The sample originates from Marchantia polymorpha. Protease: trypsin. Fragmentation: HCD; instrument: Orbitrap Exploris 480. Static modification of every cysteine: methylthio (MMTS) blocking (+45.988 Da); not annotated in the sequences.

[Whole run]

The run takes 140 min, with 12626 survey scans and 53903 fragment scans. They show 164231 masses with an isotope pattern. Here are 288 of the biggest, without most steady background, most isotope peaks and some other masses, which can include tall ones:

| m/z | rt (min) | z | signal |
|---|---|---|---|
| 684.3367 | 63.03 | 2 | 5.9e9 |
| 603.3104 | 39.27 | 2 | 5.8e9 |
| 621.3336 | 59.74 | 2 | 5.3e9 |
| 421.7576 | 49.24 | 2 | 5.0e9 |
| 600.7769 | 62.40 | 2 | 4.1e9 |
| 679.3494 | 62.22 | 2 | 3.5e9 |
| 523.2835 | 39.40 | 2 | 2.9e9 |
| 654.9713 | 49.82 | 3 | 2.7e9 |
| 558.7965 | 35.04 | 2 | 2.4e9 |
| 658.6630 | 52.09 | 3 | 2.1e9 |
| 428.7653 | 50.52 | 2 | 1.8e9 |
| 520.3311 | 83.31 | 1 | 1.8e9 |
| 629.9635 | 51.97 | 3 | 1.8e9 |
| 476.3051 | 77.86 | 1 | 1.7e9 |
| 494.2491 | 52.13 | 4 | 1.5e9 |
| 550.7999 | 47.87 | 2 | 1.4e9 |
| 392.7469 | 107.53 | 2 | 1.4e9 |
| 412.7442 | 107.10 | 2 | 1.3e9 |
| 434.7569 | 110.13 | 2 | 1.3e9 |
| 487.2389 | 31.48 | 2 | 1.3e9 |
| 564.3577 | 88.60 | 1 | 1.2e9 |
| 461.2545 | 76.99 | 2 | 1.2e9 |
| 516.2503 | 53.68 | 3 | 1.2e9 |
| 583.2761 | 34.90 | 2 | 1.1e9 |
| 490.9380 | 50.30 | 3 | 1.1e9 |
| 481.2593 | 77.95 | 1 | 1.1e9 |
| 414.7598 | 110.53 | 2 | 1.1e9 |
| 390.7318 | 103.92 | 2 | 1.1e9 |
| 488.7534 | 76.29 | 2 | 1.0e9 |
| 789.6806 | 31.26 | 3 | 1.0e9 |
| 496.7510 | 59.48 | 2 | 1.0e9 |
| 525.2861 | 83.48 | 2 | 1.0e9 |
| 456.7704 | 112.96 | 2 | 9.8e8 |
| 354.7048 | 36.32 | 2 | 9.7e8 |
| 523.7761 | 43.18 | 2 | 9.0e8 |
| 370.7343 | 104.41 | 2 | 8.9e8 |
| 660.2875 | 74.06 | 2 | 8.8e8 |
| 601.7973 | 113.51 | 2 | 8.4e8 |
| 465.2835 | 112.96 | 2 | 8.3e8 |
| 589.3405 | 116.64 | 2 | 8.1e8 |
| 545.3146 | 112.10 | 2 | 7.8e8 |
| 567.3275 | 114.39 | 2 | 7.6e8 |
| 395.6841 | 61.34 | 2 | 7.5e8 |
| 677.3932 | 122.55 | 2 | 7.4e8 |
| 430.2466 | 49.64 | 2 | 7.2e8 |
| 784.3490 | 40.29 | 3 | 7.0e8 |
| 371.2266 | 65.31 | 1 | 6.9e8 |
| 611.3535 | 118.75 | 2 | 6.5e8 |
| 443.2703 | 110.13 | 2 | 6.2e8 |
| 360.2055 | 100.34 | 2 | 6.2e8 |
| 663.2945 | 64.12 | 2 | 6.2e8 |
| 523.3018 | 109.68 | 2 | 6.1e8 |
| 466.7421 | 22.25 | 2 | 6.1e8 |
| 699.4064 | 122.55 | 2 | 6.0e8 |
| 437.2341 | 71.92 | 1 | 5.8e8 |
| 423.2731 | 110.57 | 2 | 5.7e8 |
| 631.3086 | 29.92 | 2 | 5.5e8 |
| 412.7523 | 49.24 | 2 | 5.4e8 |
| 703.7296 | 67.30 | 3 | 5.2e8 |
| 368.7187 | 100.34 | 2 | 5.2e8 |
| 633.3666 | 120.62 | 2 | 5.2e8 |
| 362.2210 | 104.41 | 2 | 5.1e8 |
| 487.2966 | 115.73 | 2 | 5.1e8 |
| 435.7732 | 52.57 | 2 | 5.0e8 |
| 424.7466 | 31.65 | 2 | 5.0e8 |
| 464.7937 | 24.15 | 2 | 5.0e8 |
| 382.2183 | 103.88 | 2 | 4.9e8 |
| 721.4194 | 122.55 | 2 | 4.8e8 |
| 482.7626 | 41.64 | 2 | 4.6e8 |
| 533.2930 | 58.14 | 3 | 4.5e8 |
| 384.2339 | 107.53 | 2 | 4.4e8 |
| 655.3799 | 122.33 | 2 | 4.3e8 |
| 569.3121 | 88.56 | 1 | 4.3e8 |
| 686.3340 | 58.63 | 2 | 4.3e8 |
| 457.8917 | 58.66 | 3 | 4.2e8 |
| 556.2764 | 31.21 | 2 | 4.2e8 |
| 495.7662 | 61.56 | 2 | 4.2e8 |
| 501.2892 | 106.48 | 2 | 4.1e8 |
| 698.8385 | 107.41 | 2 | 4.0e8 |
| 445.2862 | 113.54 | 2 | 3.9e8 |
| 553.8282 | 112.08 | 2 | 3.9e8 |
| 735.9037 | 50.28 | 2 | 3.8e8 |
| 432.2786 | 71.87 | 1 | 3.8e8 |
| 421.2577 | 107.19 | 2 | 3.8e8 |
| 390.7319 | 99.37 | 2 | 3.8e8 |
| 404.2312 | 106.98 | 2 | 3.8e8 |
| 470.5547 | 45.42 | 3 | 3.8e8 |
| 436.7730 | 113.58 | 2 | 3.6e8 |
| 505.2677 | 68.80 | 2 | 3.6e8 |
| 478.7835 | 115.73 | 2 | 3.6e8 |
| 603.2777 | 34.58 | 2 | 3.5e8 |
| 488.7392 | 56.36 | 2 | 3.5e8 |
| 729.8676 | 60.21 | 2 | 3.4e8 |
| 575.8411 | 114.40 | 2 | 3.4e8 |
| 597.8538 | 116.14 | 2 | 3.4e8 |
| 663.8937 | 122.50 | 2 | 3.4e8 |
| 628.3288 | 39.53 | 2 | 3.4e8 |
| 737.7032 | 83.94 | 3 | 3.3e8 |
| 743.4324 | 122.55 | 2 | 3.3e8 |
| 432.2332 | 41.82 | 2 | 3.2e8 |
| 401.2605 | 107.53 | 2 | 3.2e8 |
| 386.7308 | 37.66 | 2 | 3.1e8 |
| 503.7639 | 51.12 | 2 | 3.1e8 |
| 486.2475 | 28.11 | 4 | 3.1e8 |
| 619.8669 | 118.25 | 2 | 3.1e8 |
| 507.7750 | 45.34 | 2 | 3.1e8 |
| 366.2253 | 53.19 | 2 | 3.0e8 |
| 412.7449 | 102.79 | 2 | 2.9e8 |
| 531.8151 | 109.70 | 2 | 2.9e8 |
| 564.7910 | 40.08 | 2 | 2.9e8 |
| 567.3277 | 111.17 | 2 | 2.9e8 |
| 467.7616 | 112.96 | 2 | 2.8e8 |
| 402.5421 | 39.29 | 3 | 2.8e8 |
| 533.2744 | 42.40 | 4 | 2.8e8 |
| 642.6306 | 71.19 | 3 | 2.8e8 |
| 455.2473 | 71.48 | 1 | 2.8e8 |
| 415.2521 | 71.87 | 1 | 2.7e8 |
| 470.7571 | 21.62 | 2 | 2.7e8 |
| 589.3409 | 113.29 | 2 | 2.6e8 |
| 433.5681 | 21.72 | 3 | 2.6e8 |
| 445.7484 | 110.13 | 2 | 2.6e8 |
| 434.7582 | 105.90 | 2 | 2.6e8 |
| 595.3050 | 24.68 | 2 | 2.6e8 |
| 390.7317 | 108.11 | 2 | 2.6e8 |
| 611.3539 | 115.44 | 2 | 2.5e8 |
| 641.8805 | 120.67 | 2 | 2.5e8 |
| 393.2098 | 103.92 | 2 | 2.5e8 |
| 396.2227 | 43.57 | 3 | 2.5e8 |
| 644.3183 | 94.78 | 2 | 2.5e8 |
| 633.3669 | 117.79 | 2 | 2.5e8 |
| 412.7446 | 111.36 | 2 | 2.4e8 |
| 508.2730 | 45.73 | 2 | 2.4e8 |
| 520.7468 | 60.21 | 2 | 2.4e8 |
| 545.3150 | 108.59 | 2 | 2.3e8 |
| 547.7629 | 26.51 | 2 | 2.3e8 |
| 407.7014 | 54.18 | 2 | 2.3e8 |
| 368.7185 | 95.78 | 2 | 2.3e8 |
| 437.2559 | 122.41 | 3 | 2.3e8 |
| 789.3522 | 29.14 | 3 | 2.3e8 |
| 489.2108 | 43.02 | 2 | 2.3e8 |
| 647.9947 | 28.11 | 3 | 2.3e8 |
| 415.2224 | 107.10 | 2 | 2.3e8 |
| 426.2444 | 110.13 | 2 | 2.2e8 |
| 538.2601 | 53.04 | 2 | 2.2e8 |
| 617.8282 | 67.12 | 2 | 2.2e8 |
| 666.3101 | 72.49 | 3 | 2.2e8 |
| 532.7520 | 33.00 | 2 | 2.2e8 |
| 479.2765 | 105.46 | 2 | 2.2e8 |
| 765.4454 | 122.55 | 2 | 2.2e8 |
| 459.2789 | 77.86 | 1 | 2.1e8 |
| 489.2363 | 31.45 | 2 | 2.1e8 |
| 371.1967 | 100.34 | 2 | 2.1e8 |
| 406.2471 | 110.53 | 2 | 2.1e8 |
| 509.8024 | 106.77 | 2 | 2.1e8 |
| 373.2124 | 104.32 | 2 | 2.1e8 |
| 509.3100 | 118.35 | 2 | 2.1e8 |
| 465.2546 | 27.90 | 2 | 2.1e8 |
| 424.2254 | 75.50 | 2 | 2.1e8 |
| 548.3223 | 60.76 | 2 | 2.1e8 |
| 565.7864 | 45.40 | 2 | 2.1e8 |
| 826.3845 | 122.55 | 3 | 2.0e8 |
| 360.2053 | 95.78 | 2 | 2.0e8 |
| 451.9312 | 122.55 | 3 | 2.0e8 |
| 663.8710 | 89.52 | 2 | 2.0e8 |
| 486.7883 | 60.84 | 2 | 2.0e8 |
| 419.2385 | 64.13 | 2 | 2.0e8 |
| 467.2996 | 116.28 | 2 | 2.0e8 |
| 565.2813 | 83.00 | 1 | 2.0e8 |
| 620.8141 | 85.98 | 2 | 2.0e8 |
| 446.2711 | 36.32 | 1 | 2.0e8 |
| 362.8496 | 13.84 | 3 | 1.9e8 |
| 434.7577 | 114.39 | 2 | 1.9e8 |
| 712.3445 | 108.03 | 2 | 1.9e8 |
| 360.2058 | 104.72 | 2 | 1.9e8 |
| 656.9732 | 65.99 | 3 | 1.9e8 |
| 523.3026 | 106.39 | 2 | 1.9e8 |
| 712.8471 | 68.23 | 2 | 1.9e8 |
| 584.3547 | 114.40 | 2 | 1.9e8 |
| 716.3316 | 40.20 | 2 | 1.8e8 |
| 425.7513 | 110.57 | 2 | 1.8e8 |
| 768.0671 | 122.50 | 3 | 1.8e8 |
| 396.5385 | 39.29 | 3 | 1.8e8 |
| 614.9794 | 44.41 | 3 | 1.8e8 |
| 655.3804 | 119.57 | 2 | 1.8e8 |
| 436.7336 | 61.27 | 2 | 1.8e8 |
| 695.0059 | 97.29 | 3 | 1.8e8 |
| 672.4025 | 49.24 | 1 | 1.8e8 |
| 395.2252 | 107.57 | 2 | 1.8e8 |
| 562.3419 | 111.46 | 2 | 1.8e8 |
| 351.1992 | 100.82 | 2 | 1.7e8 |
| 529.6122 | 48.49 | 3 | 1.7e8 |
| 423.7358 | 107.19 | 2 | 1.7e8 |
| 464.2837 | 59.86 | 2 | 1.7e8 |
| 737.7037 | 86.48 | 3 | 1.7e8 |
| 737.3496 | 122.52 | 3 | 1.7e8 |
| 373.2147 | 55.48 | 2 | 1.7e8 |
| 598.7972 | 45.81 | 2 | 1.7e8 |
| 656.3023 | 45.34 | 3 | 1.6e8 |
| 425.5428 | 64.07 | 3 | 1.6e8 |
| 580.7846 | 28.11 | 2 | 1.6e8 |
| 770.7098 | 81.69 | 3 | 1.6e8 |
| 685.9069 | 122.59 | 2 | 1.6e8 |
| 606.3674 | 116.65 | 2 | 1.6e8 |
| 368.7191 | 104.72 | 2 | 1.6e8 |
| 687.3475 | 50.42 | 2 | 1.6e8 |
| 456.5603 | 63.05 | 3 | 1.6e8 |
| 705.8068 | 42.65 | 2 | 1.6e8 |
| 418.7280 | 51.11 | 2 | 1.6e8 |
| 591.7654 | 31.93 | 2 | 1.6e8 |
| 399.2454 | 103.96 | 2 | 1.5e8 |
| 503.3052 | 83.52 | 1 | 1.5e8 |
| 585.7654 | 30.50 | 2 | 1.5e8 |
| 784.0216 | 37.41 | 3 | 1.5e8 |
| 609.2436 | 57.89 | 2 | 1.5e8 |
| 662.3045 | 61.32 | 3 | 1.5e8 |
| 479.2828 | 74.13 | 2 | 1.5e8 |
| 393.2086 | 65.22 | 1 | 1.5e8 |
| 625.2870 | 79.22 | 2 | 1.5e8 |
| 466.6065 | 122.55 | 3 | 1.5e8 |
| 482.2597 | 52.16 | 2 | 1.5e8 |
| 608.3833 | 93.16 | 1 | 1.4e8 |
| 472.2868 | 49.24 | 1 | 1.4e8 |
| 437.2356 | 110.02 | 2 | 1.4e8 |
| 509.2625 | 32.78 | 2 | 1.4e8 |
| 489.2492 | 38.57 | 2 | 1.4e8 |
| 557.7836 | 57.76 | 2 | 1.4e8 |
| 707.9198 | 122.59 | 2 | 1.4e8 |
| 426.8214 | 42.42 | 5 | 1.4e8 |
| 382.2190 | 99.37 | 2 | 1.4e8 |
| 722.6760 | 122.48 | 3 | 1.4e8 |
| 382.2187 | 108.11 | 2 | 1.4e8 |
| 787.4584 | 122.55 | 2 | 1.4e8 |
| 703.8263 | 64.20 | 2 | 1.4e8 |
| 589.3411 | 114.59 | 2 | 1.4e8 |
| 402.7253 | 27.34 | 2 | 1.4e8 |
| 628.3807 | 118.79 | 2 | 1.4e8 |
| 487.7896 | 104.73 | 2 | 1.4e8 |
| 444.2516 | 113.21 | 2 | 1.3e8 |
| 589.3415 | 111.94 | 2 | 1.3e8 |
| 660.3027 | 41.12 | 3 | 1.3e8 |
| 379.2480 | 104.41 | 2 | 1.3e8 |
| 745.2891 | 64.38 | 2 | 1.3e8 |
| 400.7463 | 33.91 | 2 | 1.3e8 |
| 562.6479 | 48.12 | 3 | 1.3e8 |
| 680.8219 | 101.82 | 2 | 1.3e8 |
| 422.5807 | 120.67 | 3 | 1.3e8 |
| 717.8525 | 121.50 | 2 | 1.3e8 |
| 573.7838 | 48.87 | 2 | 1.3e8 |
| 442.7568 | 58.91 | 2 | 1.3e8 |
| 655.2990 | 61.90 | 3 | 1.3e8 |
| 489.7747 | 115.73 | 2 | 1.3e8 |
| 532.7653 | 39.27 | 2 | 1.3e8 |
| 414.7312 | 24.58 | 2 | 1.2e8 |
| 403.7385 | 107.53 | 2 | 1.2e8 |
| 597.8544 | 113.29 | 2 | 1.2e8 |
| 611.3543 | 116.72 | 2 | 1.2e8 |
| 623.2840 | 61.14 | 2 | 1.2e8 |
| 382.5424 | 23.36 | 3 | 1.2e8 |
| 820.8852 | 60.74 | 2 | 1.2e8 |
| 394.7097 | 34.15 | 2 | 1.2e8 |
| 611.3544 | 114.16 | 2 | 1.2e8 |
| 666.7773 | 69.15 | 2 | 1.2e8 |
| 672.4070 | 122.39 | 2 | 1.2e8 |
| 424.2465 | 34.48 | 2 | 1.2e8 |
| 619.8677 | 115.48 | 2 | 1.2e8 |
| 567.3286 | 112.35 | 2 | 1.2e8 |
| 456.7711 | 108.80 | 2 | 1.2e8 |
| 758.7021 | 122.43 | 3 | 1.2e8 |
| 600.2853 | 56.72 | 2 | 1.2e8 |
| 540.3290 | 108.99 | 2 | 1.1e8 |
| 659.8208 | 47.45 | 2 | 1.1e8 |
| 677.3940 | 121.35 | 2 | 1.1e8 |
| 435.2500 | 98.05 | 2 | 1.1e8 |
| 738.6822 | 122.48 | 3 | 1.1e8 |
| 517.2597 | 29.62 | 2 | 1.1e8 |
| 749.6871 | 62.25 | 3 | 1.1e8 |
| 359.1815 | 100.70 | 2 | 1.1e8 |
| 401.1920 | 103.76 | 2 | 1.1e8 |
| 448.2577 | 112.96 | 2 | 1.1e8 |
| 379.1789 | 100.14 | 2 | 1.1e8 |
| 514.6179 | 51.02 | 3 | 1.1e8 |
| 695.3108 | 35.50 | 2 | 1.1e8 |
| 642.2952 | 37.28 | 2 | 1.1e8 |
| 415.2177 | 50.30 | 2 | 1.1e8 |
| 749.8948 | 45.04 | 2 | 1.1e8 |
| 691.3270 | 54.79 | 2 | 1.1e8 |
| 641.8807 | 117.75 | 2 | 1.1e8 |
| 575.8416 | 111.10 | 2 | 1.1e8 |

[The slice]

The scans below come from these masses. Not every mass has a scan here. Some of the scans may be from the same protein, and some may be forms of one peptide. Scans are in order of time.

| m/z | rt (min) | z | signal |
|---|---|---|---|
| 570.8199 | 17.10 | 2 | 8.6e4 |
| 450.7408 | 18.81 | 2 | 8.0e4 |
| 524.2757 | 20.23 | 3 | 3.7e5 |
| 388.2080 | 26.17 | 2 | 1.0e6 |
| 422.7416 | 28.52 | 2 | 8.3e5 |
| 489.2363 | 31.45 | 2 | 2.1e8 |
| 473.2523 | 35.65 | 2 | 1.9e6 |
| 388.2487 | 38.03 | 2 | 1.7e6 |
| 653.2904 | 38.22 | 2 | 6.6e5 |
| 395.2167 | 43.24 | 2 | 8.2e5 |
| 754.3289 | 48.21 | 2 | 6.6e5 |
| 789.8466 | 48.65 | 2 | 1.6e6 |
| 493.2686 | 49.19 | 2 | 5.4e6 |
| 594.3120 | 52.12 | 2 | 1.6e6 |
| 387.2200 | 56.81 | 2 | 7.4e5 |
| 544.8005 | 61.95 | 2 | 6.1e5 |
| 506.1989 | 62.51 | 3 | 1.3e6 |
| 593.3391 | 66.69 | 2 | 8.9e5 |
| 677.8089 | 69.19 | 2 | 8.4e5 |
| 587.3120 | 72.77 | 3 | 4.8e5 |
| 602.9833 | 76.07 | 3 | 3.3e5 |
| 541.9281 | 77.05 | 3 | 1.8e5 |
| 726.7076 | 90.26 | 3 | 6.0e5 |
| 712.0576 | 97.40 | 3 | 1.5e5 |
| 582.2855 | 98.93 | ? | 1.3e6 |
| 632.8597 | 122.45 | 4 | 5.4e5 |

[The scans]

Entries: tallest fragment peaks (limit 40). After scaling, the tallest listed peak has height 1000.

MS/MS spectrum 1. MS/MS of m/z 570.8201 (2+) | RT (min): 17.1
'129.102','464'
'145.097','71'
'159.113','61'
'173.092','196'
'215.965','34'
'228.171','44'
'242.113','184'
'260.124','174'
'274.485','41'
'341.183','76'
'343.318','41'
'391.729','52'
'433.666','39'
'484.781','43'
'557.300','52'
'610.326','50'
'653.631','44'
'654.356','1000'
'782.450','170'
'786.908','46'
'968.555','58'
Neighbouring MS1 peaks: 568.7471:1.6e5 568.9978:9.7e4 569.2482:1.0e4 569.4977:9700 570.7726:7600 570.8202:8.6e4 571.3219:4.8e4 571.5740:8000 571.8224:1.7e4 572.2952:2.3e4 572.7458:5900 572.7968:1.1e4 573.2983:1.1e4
Top candidate: TASVKPSPTPR
Chance of being right: 0.99
From: THO complex subunit 5 (AXG93_2167s1200, A0A176W5A6)
Fragment matches: 145.097 (a2), 173.092 (b2), 228.171 (internal VK), 242.113 (b3-H2O), 260.124 (b3), 341.183 (b4-H2O), 391.729 (y7(2+)), 484.781 (y9(2+)), 557.300 (y5), 654.356 (y6), 782.450 (y7), 968.555 (y9)

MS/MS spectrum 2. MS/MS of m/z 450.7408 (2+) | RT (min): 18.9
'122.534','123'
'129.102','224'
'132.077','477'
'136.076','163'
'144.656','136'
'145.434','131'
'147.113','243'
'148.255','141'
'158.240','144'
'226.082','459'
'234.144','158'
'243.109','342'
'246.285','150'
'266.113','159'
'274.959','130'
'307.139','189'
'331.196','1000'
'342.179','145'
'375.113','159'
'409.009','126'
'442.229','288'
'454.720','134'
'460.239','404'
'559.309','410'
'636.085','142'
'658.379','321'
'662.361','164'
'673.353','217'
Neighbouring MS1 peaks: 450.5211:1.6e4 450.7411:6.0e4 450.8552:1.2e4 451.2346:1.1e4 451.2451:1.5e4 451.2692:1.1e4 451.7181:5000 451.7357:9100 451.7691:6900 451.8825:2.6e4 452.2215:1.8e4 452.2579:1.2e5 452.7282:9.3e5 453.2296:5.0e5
Top candidate: NQVVEPSK
Chance of being right: 0.99
From: 2'-phosphotransferase (AXG93_1112s1370, A0A176WAP8)
Fragment matches: 129.102 (y1-H2O), 147.113 (y1), 226.082 (b2-NH3), 234.144 (y2), 243.109 (b2), 331.196 (y3), 342.179 (b3), 442.229 (parent-NH3(2+)), 460.239 (y4), 559.309 (y5), 658.379 (y6)

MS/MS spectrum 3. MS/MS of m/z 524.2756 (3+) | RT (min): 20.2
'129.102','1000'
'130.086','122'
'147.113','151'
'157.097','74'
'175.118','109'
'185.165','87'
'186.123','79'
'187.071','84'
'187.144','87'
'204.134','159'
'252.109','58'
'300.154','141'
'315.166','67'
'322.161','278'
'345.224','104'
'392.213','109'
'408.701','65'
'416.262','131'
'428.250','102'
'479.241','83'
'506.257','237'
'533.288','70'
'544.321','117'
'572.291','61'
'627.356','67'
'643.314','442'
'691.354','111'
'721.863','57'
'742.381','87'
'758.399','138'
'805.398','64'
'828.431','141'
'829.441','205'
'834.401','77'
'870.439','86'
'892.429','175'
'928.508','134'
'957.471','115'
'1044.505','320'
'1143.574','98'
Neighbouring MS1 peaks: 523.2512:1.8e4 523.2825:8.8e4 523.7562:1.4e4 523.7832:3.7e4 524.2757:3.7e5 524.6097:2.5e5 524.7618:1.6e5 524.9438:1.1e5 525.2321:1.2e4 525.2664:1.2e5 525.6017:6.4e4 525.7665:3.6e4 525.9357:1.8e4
Top candidate: KGEIVSSGAVHNSTGK
Chance of being right: 0.99
From: Cation-transporting P-type ATPase C-terminal domain-containing protein (MARPO_0082s0070, A0A2R6WK62)
Fragment matches: 129.102 (y1-H2O), 130.086 (y1-NH3), 147.113 (y1), 186.123 (b2), 187.071 (internal GE), 204.134 (y2), 252.109 (internal HN), 300.154 (internal GEI), 315.166 (b3), 322.161 (y6(2+)), 392.213 (y4), 428.250 (b4), 479.241 (y10(2+)), 506.257 (y5), 533.288 (b11(2+)), 572.291 (y12(2+)), 643.314 (y6), 721.863 (y15(2+)), 742.381 (y7), 758.399 (b8), 829.441 (b9), 870.439 (y9), 928.508 (b10), 957.471 (y10), 1044.505 (y11), 1143.574 (y12)

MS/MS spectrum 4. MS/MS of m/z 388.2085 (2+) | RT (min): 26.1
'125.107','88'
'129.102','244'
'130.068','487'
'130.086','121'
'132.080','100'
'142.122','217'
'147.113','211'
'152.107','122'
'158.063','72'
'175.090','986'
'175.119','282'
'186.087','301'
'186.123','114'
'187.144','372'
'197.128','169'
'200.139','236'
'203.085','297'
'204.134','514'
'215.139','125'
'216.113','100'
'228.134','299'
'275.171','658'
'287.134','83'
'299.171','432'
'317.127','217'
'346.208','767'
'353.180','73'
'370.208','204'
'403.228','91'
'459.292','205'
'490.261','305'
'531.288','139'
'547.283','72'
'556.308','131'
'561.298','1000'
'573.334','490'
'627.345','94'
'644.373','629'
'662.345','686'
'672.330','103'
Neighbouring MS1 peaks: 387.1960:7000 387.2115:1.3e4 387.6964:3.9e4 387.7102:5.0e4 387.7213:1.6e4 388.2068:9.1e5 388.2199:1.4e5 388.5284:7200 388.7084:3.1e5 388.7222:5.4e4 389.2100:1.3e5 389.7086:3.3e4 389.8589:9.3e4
Top candidate: MANIAAGK
Chance of being right: 0.99
From: T-complex protein 1 subunit delta (Mp_6g14150, A0AAF6BRW2)
Fragment matches: 129.102 (y1-H2O), 130.086 (y1-NH3), 147.113 (y1), 175.090 (a2), 186.087 (internal AN), 186.123 (y2-H2O), 200.139 (internal NI-CO), 203.085 (b2), 204.134 (y2), 228.134 (internal NI), 275.171 (y3), 299.171 (internal ANI), 317.127 (b3), 346.208 (y4), 370.208 (internal ANIA), 459.292 (y5), 556.308 (y6-NH3), 573.334 (y6), 627.345 (y7-NH3), 644.373 (y7)

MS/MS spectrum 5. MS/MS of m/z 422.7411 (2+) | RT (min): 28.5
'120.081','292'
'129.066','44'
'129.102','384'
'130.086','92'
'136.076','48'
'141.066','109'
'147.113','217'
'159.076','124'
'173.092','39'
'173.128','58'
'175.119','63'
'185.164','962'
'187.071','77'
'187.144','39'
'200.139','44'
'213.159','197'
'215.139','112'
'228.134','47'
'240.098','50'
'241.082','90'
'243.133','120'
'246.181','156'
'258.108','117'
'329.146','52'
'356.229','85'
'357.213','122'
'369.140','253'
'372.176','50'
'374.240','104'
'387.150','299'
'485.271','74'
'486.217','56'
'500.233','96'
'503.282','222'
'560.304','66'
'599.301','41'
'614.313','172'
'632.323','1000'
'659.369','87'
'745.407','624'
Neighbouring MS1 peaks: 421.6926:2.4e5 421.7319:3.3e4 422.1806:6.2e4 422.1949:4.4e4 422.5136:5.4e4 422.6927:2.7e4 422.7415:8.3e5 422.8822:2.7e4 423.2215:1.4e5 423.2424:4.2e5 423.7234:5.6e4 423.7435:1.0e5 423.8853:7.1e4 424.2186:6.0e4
Top candidate: VLEEQVK
Chance of being right: 0.99
From: Phospholipid-transporting ATPase (AXG93_2278s1440, A0A176WGP7)
Fragment matches: 129.102 (y1-H2O), 130.086 (y1-NH3), 147.113 (y1), 185.164 (a2), 200.139 (internal QV-CO), 213.159 (b2), 215.139 (internal LE-CO), 228.134 (internal QV), 240.098 (internal EQ-H2O), 243.133 (internal LE), 246.181 (y2), 258.108 (internal EQ), 356.229 (y3-H2O), 357.213 (y3-NH3), 369.140 (internal EEQ-H2O), 372.176 (internal LEE), 374.240 (y3), 387.150 (internal EEQ), 485.271 (y4-H2O), 486.217 (internal EEQV), 500.233 (internal LEEQ), 503.282 (y4), 599.301 (b5), 614.313 (y5-H2O), 632.323 (y5), 745.407 (y6)

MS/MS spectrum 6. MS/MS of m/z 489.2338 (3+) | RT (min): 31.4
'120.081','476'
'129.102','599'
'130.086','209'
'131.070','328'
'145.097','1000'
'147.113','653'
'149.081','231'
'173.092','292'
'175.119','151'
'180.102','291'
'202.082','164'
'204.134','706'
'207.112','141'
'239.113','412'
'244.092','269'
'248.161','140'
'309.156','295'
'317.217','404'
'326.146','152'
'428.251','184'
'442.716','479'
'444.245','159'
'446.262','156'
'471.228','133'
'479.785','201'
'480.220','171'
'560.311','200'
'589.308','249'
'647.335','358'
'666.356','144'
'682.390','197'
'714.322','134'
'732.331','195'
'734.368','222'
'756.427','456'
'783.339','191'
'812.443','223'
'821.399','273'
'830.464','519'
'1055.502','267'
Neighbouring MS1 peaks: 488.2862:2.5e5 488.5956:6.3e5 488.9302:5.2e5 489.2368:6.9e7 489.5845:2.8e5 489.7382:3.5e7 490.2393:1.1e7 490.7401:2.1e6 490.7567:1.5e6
Top candidate: TATHSFSSSNELGK
Chance of being right: 0.99
From: Protein kinase domain-containing protein (Mp_6g16370, A0AAF6BSP3)
Fragment matches: 120.081 (Imm-F), 129.102 (y1-H2O), 130.086 (y1-NH3), 145.097 (a2), 147.113 (y1), 173.092 (b2), 202.082 (internal SN), 204.134 (y2), 239.113 (internal TH), 244.092 (internal NE), 317.217 (y3), 326.146 (internal THS), 428.251 (y4-H2O), 446.262 (y4), 480.220 (b5-H2O), 647.335 (y6), 714.322 (b7-H2O), 732.331 (b7), 734.368 (y7), 821.399 (y8), 1055.502 (y10)

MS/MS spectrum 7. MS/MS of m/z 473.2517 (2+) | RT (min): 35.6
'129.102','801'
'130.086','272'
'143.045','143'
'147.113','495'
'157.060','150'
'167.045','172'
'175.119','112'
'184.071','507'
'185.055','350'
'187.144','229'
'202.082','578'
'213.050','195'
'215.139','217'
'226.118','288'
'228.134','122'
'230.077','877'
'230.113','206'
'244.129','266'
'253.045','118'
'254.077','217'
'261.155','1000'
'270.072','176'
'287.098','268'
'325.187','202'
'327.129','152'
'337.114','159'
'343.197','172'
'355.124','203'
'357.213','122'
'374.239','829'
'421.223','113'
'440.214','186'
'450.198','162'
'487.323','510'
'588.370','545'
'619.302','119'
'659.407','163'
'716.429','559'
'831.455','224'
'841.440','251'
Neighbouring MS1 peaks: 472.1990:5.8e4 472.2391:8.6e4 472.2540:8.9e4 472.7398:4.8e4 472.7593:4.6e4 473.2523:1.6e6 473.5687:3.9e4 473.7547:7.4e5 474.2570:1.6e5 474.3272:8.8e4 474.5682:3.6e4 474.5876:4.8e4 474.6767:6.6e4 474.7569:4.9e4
Top candidate: NDGATILNK
Chance of being right: 0.99
From: T-complex protein 1 subunit delta (Mp_6g14150, A0AAF6BRW2)
Fragment matches: 129.102 (y1-H2O), 130.086 (y1-NH3), 147.113 (y1), 187.144 (internal TI-CO), 202.082 (a2), 213.050 (b2-NH3), 215.139 (internal TI), 228.134 (internal LN), 230.077 (b2), 230.113 (internal GAT), 244.129 (y2-NH3), 261.155 (y2), 270.072 (b3-NH3), 287.098 (b3), 343.197 (internal GATI), 357.213 (y3-NH3), 374.239 (y3), 487.323 (y4), 588.370 (y5), 659.407 (y6), 716.429 (y7), 831.455 (y8)

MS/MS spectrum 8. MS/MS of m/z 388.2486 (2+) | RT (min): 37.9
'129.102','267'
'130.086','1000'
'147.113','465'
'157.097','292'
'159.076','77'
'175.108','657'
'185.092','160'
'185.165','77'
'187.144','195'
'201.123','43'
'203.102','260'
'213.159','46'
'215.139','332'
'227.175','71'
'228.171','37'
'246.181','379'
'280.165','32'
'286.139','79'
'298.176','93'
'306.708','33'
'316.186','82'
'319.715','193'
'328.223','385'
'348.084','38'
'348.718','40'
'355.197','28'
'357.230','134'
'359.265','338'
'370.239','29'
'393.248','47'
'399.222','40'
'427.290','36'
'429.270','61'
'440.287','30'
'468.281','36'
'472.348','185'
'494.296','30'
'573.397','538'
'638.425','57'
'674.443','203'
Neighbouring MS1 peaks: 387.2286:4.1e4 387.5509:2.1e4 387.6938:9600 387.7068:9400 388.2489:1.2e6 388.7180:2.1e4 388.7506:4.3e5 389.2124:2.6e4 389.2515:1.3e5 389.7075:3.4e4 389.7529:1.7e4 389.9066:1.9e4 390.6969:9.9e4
Top candidate: TTTILVK
Chance of being right: 0.98
From: T-complex protein 1 subunit delta (Mp_6g14150, A0AAF6BRW2)
Fragment matches: 129.102 (y1-H2O), 130.086 (y1-NH3), 147.113 (y1), 175.108 (a2), 185.092 (b2-H2O), 185.165 (internal LV-CO), 187.144 (internal TI-CO), 203.102 (b2), 213.159 (internal LV), 215.139 (internal TI), 227.175 (internal IL), 228.171 (y2-H2O), 246.181 (y2), 286.139 (b3-H2O), 298.176 (internal TTI-H2O), 316.186 (internal TTI), 328.223 (internal TIL), 359.265 (y3), 399.222 (b4-H2O), 427.290 (internal TILV), 429.270 (internal TTIL), 472.348 (y4), 573.397 (y5), 674.443 (y6)

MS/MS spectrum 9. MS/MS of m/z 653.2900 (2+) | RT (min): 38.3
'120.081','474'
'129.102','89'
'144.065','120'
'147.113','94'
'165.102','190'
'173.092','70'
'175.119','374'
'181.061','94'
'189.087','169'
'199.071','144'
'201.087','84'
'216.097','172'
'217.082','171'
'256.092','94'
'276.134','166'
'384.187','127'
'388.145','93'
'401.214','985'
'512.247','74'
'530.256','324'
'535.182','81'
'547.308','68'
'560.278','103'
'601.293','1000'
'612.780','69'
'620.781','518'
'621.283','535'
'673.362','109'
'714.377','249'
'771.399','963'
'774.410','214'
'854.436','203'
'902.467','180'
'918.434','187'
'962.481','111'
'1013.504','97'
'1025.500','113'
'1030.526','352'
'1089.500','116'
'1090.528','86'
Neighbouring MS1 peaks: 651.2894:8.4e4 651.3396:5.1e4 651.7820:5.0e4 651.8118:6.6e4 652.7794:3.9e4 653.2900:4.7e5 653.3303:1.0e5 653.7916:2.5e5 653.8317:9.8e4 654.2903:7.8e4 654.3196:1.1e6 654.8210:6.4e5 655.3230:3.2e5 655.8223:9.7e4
Top candidate: DTGNM[Oxidation]GLAEPER
Chance of being right: 0.99
From: non-specific serine/threonine protein kinase (Mp_6g17600, A0AAF6BT41)
Fragment matches: 173.092 (internal AE-CO), 175.119 (y1), 189.087 (a2), 199.071 (b2-H2O), 201.087 (internal AE), 217.082 (b2), 256.092 (b3-H2O), 384.187 (y3-NH3), 388.145 (b4), 401.214 (y3), 512.247 (y4-H2O), 530.256 (y4), 535.182 (b5), 601.293 (y5), 714.377 (y6), 771.399 (y7), 854.436 (y8-CH4SO), 918.434 (y8), 1025.500 (y10-CH4SO), 1089.500 (y10)

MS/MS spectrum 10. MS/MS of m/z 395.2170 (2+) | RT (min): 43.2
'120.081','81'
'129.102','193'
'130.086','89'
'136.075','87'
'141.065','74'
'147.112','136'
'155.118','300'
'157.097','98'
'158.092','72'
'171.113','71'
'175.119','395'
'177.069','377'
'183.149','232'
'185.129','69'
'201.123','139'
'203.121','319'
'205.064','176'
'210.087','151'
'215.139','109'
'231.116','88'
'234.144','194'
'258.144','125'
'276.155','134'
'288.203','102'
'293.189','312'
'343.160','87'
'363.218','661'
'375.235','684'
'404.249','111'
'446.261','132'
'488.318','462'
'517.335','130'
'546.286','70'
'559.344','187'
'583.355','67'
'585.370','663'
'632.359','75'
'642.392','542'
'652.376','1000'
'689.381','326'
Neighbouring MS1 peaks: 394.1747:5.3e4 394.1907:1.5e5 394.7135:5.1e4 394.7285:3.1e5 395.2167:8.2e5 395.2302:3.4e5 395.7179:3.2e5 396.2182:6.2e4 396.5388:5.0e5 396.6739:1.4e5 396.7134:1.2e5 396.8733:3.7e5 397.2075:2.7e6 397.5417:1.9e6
Top candidate: M[Oxidation]GPISLR
Chance of being right: 0.99
From: non-specific serine/threonine protein kinase (Mp_6g17600, A0AAF6BT41)
Fragment matches: 141.065 (b2-CH4SO), 158.092 (y1-NH3), 175.119 (y1), 177.069 (a2), 201.123 (internal IS), 205.064 (b2), 288.203 (y2), 293.189 (y5(2+)), 363.218 (parent-CH4SO(2+)), 375.235 (y3), 488.318 (y4), 585.370 (y5), 642.392 (y6)
Probable second peptide in the scan: VGDLGLSK [z=2] - 147.112 (y1), 157.097 (b2), 234.144 (y2), 404.249 (y4), 517.335 (y5), 632.359 (y6), 689.381 (y7)

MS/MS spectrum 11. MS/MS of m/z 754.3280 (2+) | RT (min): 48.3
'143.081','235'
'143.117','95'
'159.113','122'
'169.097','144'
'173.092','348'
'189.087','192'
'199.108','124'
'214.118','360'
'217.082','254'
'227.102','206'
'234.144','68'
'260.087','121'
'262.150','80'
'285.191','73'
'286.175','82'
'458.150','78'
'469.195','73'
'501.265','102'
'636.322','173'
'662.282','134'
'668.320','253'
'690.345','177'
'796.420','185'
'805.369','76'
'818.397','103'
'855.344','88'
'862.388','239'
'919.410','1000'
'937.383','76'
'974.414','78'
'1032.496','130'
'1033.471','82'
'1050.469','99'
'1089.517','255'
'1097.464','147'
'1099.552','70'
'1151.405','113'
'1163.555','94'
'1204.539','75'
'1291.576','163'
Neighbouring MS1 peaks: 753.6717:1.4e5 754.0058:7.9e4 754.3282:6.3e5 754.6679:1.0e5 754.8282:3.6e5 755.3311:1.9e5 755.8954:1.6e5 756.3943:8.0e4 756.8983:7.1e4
Top candidate: SESDGLGGDAEEVSR
Chance of being right: 0.99
From: Uncharacterized protein (Mp_1g18660, A0AAF6ARM6)
Fragment matches: 189.087 (a2), 217.082 (b2), 260.087 (internal SDG), 262.150 (y2), 458.150 (b5-H2O), 690.345 (y6), 805.369 (y7), 862.388 (y8), 919.410 (y9), 1032.496 (y10), 1089.517 (y11), 1204.539 (y12), 1291.576 (y13)

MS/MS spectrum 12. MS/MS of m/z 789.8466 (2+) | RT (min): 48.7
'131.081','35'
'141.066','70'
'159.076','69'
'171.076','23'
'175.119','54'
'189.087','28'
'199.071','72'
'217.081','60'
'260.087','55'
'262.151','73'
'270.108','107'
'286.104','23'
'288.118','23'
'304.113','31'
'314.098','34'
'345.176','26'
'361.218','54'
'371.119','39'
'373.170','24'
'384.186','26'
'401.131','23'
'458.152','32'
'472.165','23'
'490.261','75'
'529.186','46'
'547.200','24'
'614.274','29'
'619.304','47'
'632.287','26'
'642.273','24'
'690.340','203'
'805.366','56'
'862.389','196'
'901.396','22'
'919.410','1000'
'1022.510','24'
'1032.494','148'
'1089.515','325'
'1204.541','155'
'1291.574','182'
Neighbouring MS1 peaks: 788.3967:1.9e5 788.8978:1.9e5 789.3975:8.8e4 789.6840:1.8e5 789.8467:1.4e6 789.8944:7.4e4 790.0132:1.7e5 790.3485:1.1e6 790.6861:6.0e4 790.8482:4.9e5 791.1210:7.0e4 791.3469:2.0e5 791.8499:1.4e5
Against scan 11, the neutral mass is about 71.04 Da heavier. The peaks in common include scan 11's y6, y7, y8, y9, y10, y11, y12 and y13. Shifted by that mass: that scan's b2 to 288.118 (b3 here).
Top candidate: ASESDGLGGDAEEVSR
Chance of being right: 0.99
From: Uncharacterized protein (Mp_1g18660, A0AAF6ARM6)
Fragment matches: 131.081 (a2), 141.066 (b2-H2O), 159.076 (b2), 175.119 (y1), 189.087 (internal SE-CO), 199.071 (internal SE-H2O), 217.081 (internal SE), 260.087 (internal SDG), 262.151 (y2), 270.108 (b3-H2O), 286.104 (internal SES-H2O), 288.118 (b3), 304.113 (internal SES), 361.218 (y3), 373.170 (internal SDGL), 472.165 (b5-H2O), 490.261 (y4), 529.186 (b6-H2O), 547.200 (b6), 619.304 (y5), 642.273 (b7-H2O), 690.340 (y6), 805.366 (y7), 862.389 (y8), 901.396 (y9-H2O), 919.410 (y9), 1032.494 (y10), 1089.515 (y11), 1204.541 (y12), 1291.574 (y13)

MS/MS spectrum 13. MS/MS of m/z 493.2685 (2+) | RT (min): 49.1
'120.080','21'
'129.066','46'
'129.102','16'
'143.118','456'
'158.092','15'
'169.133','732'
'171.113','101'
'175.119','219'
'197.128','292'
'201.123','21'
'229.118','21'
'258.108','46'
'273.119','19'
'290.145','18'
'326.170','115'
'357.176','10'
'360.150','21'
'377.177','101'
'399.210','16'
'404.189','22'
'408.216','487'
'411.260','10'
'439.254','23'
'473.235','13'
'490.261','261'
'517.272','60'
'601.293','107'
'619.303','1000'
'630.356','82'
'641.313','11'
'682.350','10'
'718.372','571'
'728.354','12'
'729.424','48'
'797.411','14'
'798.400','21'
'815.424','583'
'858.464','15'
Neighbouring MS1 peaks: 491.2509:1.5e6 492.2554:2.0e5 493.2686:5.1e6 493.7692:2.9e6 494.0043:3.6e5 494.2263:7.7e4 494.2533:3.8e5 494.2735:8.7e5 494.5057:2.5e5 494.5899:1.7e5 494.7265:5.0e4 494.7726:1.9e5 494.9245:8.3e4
Top candidate: AVPVELSDR
Chance of being right: 0.99
From: T-complex protein 1 subunit delta (Mp_6g14150, A0AAF6BRW2)
Fragment matches: 143.118 (a2), 158.092 (y1-NH3), 169.133 (internal VP-CO), 171.113 (b2), 175.119 (y1), 197.128 (internal VP), 201.123 (internal LS), 229.118 (internal VE), 273.119 (y2-NH3), 290.145 (y2), 326.170 (internal PVE), 360.150 (y3-NH3), 377.177 (y3), 399.210 (y7-H2O(2+)), 408.216 (y7(2+)), 439.254 (internal PVEL), 473.235 (y4-NH3), 490.261 (y4), 601.293 (y5-H2O), 619.303 (y5), 641.313 (internal PVELSD), 718.372 (y6), 797.411 (y7-H2O), 798.400 (y7-NH3), 815.424 (y7)

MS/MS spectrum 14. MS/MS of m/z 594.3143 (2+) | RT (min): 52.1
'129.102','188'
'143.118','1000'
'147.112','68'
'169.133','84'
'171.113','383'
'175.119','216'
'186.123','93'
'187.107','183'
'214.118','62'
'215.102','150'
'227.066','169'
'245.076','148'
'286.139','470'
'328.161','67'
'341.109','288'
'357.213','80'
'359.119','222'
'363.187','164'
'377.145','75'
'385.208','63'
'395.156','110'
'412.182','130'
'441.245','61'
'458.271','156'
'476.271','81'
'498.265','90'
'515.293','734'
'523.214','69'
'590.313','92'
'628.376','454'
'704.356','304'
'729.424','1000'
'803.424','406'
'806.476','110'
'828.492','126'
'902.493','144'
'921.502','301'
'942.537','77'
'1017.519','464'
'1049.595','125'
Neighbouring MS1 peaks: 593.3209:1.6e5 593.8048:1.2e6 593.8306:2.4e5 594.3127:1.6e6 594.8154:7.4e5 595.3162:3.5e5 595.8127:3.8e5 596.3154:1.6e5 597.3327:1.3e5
Top candidate: AVDVVNNLSEK
Chance of being right: 0.99
From: Molybdopterin biosynthesis protein CNX1 (AXG93_4295s1190, A0A176WB58)
Fragment matches: 129.102 (y1-H2O), 143.118 (a2), 147.112 (y1), 171.113 (b2), 286.139 (b3), 328.161 (internal VNN), 357.213 (a4), 363.187 (y3), 385.208 (b4), 441.245 (internal VNNL), 476.271 (y4), 590.313 (y5), 704.356 (y6), 803.424 (y7), 902.493 (y8), 1017.519 (y9)

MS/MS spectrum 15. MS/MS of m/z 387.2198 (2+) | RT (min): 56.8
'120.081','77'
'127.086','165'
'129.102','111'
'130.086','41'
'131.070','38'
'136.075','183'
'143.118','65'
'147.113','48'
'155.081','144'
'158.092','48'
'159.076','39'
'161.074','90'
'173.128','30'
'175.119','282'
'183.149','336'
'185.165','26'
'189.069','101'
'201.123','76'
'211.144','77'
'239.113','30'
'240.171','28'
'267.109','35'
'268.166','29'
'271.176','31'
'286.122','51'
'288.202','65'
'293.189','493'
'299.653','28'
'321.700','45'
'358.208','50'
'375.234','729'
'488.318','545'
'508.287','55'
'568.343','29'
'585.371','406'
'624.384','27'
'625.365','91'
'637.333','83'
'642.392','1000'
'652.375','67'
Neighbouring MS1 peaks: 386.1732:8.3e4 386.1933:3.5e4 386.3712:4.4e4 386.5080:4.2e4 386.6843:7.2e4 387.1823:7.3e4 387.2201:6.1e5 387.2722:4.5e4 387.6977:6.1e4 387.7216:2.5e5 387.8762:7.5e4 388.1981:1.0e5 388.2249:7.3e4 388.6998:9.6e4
Against scan 10, this peptide measures about 15.99 Da lighter. Shared peaks include that scan's y1, y2, y3, y4, y5, y5(2+) and y6. Shifted by that mass: that scan's b2 to 189.069.
Top candidate: MGPISLR
Chance of being right: 0.99
From: non-specific serine/threonine protein kinase (Mp_6g17600, A0AAF6BT41)
Fragment matches: 127.086 (internal GP-CO), 155.081 (internal GP), 158.092 (y1-NH3), 161.074 (a2), 173.128 (internal IS-CO), 175.119 (y1), 183.149 (internal PI-CO), 189.069 (b2), 201.123 (internal IS), 211.144 (internal PI), 268.166 (internal GPI), 271.176 (y2-NH3), 286.122 (b3), 288.202 (y2), 293.189 (y5(2+)), 321.700 (y6(2+)), 358.208 (y3-NH3), 375.234 (y3), 488.318 (y4), 568.343 (y5-NH3), 585.371 (y5), 624.384 (y6-H2O), 625.365 (y6-NH3), 642.392 (y6)

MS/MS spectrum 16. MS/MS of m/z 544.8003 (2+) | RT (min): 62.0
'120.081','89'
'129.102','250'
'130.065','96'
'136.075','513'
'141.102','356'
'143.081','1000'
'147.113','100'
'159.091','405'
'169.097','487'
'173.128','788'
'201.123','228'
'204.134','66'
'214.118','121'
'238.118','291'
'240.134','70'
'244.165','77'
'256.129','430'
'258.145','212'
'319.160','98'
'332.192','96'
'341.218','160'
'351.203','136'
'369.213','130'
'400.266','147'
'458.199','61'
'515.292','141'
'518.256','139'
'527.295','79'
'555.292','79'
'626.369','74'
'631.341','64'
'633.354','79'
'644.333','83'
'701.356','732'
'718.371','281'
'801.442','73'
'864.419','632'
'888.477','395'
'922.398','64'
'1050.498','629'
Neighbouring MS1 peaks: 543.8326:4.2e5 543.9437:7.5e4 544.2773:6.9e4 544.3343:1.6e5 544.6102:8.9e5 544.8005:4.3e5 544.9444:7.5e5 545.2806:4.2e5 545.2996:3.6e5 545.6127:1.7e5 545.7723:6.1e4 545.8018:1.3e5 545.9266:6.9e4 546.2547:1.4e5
Top candidate: SLGLSLGEGQK
Chance of being right: 0.98
From: DNA mismatch repair proteins mutS family domain-containing protein (AXG93_3348s1080, A0A176VNI0)
Fragment matches: 129.102 (y1-H2O), 147.113 (y1), 173.128 (a2), 201.123 (b2), 240.134 (b3-H2O), 258.145 (b3), 332.192 (y3), 518.256 (y5), 631.341 (y6), 718.371 (y7), 888.477 (y9)
Probable second peptide in the scan: AAAPASIWYGEDRPK [z=3] - 143.081 (b2), 214.118 (b3), 244.165 (y2), 400.266 (y3), 515.292 (y4), 644.333 (y5), 701.356 (y6), 864.419 (y7), 1050.498 (y8)

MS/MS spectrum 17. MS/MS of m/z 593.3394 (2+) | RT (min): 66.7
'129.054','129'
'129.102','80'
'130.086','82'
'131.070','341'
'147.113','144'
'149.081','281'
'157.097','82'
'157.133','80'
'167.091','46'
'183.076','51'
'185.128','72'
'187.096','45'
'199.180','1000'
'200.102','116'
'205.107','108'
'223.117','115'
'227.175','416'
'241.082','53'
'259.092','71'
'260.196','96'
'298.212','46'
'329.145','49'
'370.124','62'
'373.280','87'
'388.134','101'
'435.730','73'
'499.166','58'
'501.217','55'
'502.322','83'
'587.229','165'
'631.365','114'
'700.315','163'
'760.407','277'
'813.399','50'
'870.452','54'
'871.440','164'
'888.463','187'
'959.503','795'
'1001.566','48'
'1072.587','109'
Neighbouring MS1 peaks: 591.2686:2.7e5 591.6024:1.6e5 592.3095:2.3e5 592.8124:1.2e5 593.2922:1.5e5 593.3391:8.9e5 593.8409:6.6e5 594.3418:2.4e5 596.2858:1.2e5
Top candidate: LLAQEEEIIK
Chance of being right: 0.99
From: Structural maintenance of chromosomes protein (Mp_5g09700, A0AAF6BGP3)
Fragment matches: 129.102 (y1-H2O), 130.086 (y1-NH3), 147.113 (y1), 157.133 (internal LA-CO), 185.128 (internal LA), 199.180 (a2), 200.102 (internal AQ), 227.175 (b2), 241.082 (internal EE-H2O), 259.092 (internal EE), 260.196 (y2), 298.212 (b3), 329.145 (internal AQE), 370.124 (internal EEE-H2O), 373.280 (y3), 388.134 (internal EEE), 435.730 (y7-H2O(2+)), 501.217 (internal EEEI), 502.322 (y4), 631.365 (y5), 760.407 (y6), 813.399 (b7), 870.452 (y7-H2O), 871.440 (y7-NH3), 888.463 (y7), 959.503 (y8), 1072.587 (y9)

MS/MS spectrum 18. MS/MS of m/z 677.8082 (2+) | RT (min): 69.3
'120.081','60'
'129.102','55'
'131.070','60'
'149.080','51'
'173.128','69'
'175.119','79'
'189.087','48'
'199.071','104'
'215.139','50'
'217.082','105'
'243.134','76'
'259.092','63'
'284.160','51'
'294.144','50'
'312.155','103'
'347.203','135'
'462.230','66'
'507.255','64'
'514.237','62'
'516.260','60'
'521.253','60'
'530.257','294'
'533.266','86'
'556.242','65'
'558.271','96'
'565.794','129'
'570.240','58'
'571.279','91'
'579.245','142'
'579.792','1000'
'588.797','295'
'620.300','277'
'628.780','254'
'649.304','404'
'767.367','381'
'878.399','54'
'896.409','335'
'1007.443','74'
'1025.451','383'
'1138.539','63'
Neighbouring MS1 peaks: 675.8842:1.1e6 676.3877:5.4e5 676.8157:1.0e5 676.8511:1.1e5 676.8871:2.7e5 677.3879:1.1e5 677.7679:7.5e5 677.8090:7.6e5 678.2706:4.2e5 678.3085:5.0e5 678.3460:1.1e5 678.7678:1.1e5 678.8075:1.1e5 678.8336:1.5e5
Top candidate: ESIEEFSADATR
Chance of being right: 0.99
From: leucine--tRNA ligase (AXG93_2423s1010, A0A176VR86)
Fragment matches: 120.081 (Imm-F), 175.119 (y1), 189.087 (a2), 199.071 (b2-H2O), 215.139 (internal IE-CO), 217.082 (b2), 243.134 (internal IE), 259.092 (internal EE), 312.155 (b3-H2O), 347.203 (y3), 462.230 (y4), 533.266 (y5), 570.240 (b5-H2O), 620.300 (y6), 767.367 (y7), 878.399 (y8-H2O), 896.409 (y8), 1007.443 (y9-H2O), 1025.451 (y9), 1138.539 (y10)

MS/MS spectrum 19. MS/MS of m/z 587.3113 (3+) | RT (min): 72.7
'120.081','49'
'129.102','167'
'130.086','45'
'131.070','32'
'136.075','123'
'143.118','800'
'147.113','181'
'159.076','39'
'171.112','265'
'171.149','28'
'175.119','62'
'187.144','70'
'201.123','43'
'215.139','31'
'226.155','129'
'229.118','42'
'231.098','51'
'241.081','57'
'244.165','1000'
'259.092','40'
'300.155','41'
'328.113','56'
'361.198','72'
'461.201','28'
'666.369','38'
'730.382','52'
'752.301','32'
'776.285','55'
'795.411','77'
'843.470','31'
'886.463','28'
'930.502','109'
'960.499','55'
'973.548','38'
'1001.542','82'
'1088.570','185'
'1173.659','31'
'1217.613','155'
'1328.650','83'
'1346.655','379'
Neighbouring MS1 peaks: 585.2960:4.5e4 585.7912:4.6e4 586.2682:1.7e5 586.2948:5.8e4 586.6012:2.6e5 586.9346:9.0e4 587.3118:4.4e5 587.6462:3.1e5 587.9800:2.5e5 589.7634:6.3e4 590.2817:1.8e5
Top candidate: AVEESASLIRPFTDPK
Chance of being right: 0.90
From: glutaminase (AXG93_1617s1070, A0A176W7M0)
Fragment matches: 120.081 (Imm-F), 129.102 (y1-H2O), 130.086 (y1-NH3), 143.118 (a2), 147.113 (y1), 159.076 (internal SA), 171.112 (b2), 201.123 (internal SL), 226.155 (y2-H2O), 229.118 (internal VE), 231.098 (internal EE-CO), 241.081 (internal EE-H2O), 244.165 (y2), 259.092 (internal EE), 300.155 (b3), 461.201 (internal PFTD), 666.369 (y12(2+)), 795.411 (y14(2+)), 973.548 (y8), 1173.659 (y10)

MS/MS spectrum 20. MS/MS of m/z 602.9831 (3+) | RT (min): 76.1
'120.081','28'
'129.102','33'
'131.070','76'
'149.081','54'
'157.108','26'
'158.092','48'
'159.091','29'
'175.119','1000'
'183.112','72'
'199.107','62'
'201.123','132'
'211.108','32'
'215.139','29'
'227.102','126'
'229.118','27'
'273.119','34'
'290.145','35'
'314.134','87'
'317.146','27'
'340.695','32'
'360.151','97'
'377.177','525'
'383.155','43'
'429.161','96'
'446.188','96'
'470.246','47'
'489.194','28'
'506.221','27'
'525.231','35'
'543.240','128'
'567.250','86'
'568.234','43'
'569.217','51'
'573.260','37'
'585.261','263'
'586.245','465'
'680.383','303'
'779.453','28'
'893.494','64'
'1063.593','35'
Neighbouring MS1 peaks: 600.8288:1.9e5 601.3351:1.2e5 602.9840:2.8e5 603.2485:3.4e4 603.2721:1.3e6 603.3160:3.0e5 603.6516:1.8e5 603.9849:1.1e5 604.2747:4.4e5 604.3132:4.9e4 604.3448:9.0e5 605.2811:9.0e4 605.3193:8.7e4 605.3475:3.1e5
Top candidate: EVGDLTEGLNVPISHAR
Chance of being right: 0.90
From: Nuclear pore complex protein (AXG93_4620s1100, A0A176VZE8)
Fragment matches: 157.108 (y1-H2O), 158.092 (y1-NH3), 175.119 (y1), 201.123 (a2), 211.108 (b2-H2O), 229.118 (b2), 340.695 (y6(2+)), 383.155 (b4-H2O), 470.246 (y4), 680.383 (y6), 779.453 (y7), 893.494 (y8), 1063.593 (y10)

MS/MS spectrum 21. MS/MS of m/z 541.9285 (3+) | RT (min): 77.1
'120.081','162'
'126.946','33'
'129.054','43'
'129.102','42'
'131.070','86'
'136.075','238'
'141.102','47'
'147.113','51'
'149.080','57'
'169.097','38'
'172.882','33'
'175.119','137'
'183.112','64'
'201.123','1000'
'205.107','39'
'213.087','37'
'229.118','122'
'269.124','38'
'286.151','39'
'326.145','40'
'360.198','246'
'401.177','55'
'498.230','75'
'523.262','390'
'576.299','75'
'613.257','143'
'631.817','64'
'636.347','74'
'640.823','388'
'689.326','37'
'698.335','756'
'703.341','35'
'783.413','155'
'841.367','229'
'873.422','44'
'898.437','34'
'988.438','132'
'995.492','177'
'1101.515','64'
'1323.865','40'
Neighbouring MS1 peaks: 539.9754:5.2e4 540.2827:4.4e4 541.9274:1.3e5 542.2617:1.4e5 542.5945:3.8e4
Top candidate: DLDERPDFLYGQR
Chance of being right: 0.99
From: Uncharacterized protein (AXG93_1356s1070, A0A176WSV8)
Fragment matches: 120.081 (Imm-F), 136.075 (Imm-Y), 175.119 (y1), 201.123 (a2), 213.087 (internal PD), 229.118 (b2), 286.151 (y2-NH3), 360.198 (y3), 401.177 (internal DER), 498.230 (internal DERP), 523.262 (y4), 576.299 (y9(2+)), 631.817 (y10-H2O(2+)), 636.347 (y5), 640.823 (y10(2+)), 689.326 (y11-H2O(2+)), 698.335 (y11(2+)), 783.413 (y6), 841.367 (b7), 898.437 (y7), 988.438 (b8), 995.492 (y8), 1101.515 (b9)

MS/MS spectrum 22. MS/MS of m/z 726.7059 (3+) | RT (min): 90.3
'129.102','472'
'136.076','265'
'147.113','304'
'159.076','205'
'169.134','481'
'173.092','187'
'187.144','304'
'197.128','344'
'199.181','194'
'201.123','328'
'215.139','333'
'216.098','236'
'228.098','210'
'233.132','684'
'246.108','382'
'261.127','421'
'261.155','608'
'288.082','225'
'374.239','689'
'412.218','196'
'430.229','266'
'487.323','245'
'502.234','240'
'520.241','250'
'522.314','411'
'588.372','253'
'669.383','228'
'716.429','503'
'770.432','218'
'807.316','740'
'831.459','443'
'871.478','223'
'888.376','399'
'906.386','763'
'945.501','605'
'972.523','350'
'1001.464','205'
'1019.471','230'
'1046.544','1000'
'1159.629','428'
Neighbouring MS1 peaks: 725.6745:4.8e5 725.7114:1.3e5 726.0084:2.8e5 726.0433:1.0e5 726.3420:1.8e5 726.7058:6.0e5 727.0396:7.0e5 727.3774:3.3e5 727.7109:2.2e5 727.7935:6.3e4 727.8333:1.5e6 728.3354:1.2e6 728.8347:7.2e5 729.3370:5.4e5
Compared with scan 7, this peptide measures about 1232.61 Da heavier. The peaks in common include scan 7's y1, y2, y3, y4, y5, y7 and y8.
Top candidate: M[Oxidation]LSTAN[Deamidated]GDVIITNDGATILNK
Chance of being right: 0.85
From: T-complex protein 1 subunit delta (Mp_6g14150, A0AAF6BRW2)
Fragment matches: 129.102 (y1-H2O), 147.113 (y1), 173.092 (internal TA), 187.144 (internal IT-CO), 197.128 (b2-CH4SO), 201.123 (internal LS), 215.139 (internal IT), 216.098 (internal TN), 233.132 (a2), 261.127 (b2), 261.155 (y2), 288.082 (internal N[Deamidated]GD), 374.239 (y3), 487.323 (y4), 502.234 (b5-H2O), 520.241 (b5), 588.372 (y5), 716.429 (y7), 807.316 (b8), 831.459 (y8), 888.376 (b9-H2O), 906.386 (b9), 945.501 (y9), 1001.464 (b10-H2O), 1019.471 (b10), 1046.544 (y10), 1159.629 (y11)

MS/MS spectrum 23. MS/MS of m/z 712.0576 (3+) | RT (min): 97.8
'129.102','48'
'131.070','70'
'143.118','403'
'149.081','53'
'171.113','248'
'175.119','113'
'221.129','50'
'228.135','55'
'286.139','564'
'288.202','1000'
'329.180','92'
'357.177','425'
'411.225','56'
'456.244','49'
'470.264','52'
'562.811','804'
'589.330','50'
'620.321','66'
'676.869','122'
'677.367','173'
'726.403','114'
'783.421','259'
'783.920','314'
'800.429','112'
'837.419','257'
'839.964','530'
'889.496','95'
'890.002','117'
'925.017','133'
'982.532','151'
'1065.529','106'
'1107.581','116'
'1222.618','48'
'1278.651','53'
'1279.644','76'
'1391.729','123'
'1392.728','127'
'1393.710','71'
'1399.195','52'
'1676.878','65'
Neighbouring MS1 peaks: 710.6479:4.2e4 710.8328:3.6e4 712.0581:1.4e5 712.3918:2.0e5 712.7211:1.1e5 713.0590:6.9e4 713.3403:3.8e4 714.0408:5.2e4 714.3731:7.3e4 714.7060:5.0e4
Top candidate: AVDAVLNVIDPARPNSVDLR
Chance of being right: 0.99
From: T-complex protein 1 subunit delta (Mp_6g14150, A0AAF6BRW2)
Fragment matches: 143.118 (a2), 171.113 (b2), 175.119 (y1), 228.135 (internal LN), 286.139 (b3), 288.202 (y2), 329.180 (a4), 357.177 (b4), 456.244 (b5), 562.811 (y10(2+)), 589.330 (y5), 620.321 (y11(2+)), 676.869 (y12(2+)), 677.367 (y12(2+) M+1), 726.403 (y13(2+)), 783.421 (y14(2+)), 783.920 (y14(2+) M+1), 800.429 (y7), 839.964 (y15(2+)), 889.496 (y16(2+)), 890.002 (y16(2+) M+1), 925.017 (y17(2+)), 982.532 (y18(2+)), 1107.581 (y10-NH3), 1222.618 (y11-NH3)

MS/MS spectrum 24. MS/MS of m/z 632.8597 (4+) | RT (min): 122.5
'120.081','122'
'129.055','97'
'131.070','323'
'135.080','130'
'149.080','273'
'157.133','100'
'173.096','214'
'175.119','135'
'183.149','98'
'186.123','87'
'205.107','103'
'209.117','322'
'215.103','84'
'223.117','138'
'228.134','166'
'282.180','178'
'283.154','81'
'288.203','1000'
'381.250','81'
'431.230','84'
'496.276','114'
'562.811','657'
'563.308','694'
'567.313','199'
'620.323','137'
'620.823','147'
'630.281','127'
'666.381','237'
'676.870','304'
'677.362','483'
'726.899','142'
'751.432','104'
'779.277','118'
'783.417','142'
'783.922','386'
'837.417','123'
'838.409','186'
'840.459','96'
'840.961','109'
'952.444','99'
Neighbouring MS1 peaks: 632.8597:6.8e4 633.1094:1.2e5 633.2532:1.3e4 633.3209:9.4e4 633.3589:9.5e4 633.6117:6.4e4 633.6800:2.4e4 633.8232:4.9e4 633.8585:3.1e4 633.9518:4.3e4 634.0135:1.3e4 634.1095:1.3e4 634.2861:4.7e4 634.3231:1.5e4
Against scan 23, the neutral mass is about 394.26 Da heavier. Shared peaks include that scan's y1, y2, y10(2+), y11(2+), y12(2+) and y14(2+). Moved by the same mass: scan 23's b4 to 751.432 (b8 here).
Top candidate: LAPLAVDAVLNVIDPARPNSVDLR
Chance of being right: 0.90
From: T-complex protein 1 subunit delta (Mp_6g14150, A0AAF6BRW2)
Fragment matches: 157.133 (a2), 175.119 (y1), 282.180 (b3), 288.203 (y2), 381.250 (internal PLAV), 496.276 (internal PLAVD), 562.811 (y10(2+)), 563.308 (y10(2+) M+1), 567.313 (internal PLAVDA), 620.323 (y11(2+)), 620.823 (y11(2+) M+1), 676.870 (y12(2+)), 751.432 (b8), 783.417 (y14(2+))

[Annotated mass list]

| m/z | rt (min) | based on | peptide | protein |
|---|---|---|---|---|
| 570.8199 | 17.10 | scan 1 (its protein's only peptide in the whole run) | TASVKPSPTPR | THO complex subunit 5 (A0A176W5A6) (rests on one peptide) |
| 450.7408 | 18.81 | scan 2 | NQVVEPSK | 2'-phosphotransferase (A0A176WAP8) |
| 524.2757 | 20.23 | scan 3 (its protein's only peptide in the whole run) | KGEIVSSGAVHNSTGK | Cation-transporting P-type ATPase C-terminal domain-containing protein (A0A2R6WK62) (rests on one peptide) |
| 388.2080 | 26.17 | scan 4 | MANIAAGK | T-complex protein 1 subunit delta (A0AAF6BRW2) |
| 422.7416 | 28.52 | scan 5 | VLEEQVK | Phospholipid-transporting ATPase (A0A176WGP7) |
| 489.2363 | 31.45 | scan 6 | TATHSFSSSNELGK | Protein kinase domain-containing protein (A0AAF6BSP3) |
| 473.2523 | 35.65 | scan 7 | NDGATILNK | T-complex protein 1 subunit delta (A0AAF6BRW2) |
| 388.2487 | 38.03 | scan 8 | TTTILVK | T-complex protein 1 subunit delta (A0AAF6BRW2) |
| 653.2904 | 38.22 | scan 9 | DTGNM[Oxidation]GLAEPER | non-specific serine/threonine protein kinase (A0AAF6BT41) |
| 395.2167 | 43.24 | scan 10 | M[Oxidation]GPISLR | non-specific serine/threonine protein kinase (A0AAF6BT41) |
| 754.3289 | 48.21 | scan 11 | SESDGLGGDAEEVSR | Uncharacterized protein (A0AAF6ARM6) |
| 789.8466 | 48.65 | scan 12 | ASESDGLGGDAEEVSR | Uncharacterized protein (A0AAF6ARM6) |
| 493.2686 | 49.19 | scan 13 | AVPVELSDR | T-complex protein 1 subunit delta (A0AAF6BRW2) |
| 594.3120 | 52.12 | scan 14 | AVDVVNNLSEK | Molybdopterin biosynthesis protein CNX1 (A0A176WB58) |
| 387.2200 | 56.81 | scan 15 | MGPISLR | non-specific serine/threonine protein kinase (A0AAF6BT41) |
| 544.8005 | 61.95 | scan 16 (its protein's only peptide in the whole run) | SLGLSLGEGQK | DNA mismatch repair proteins mutS family domain-containing protein (A0A176VNI0) (rests on one peptide) |
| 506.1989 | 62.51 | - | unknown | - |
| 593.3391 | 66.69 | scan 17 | LLAQEEEIIK | Structural maintenance of chromosomes protein (A0AAF6BGP3) |
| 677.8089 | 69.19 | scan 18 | ESIEEFSADATR | leucine--tRNA ligase (A0A176VR86) |
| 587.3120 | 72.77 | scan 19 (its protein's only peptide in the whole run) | AVEESASLIRPFTDPK | glutaminase (A0A176W7M0) (rests on one peptide) |
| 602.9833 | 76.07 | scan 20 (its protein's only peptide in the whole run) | EVGDLTEGLNVPISHAR | Nuclear pore complex protein (A0A176VZE8) (rests on one peptide) |
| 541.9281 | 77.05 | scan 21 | DLDERPDFLYGQR | Uncharacterized protein (A0A176WSV8) |
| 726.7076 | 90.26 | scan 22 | M[Oxidation]LSTAN[Deamidated]GDVIITNDGATILNK | T-complex protein 1 subunit delta (A0AAF6BRW2) |
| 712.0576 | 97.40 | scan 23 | AVDAVLNVIDPARPNSVDLR | T-complex protein 1 subunit delta (A0AAF6BRW2) |
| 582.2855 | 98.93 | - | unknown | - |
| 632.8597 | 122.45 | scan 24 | LAPLAVDAVLNVIDPARPNSVDLR | T-complex protein 1 subunit delta (A0AAF6BRW2) |

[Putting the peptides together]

- Scans 4, 7, 8, 13, 22, 23 and 24: 7 peptides of T-complex protein 1 subunit delta (Mp_6g14150, A0AAF6BRW2). These scans cover residues 29-36, 54-74, 146-154, 177-200 and 380-386 of its 534 residues.
- Scans 9, 10 and 15: 2 peptides of non-specific serine/threonine protein kinase (Mp_6g17600, A0AAF6BT41). These scans cover residues 383-394 and 433-439 of its 478 residues.
- Scans 11 and 12: 2 peptides of Uncharacterized protein (Mp_1g18660, A0AAF6ARM6). These scans cover residues 68-83 of its 420 residues.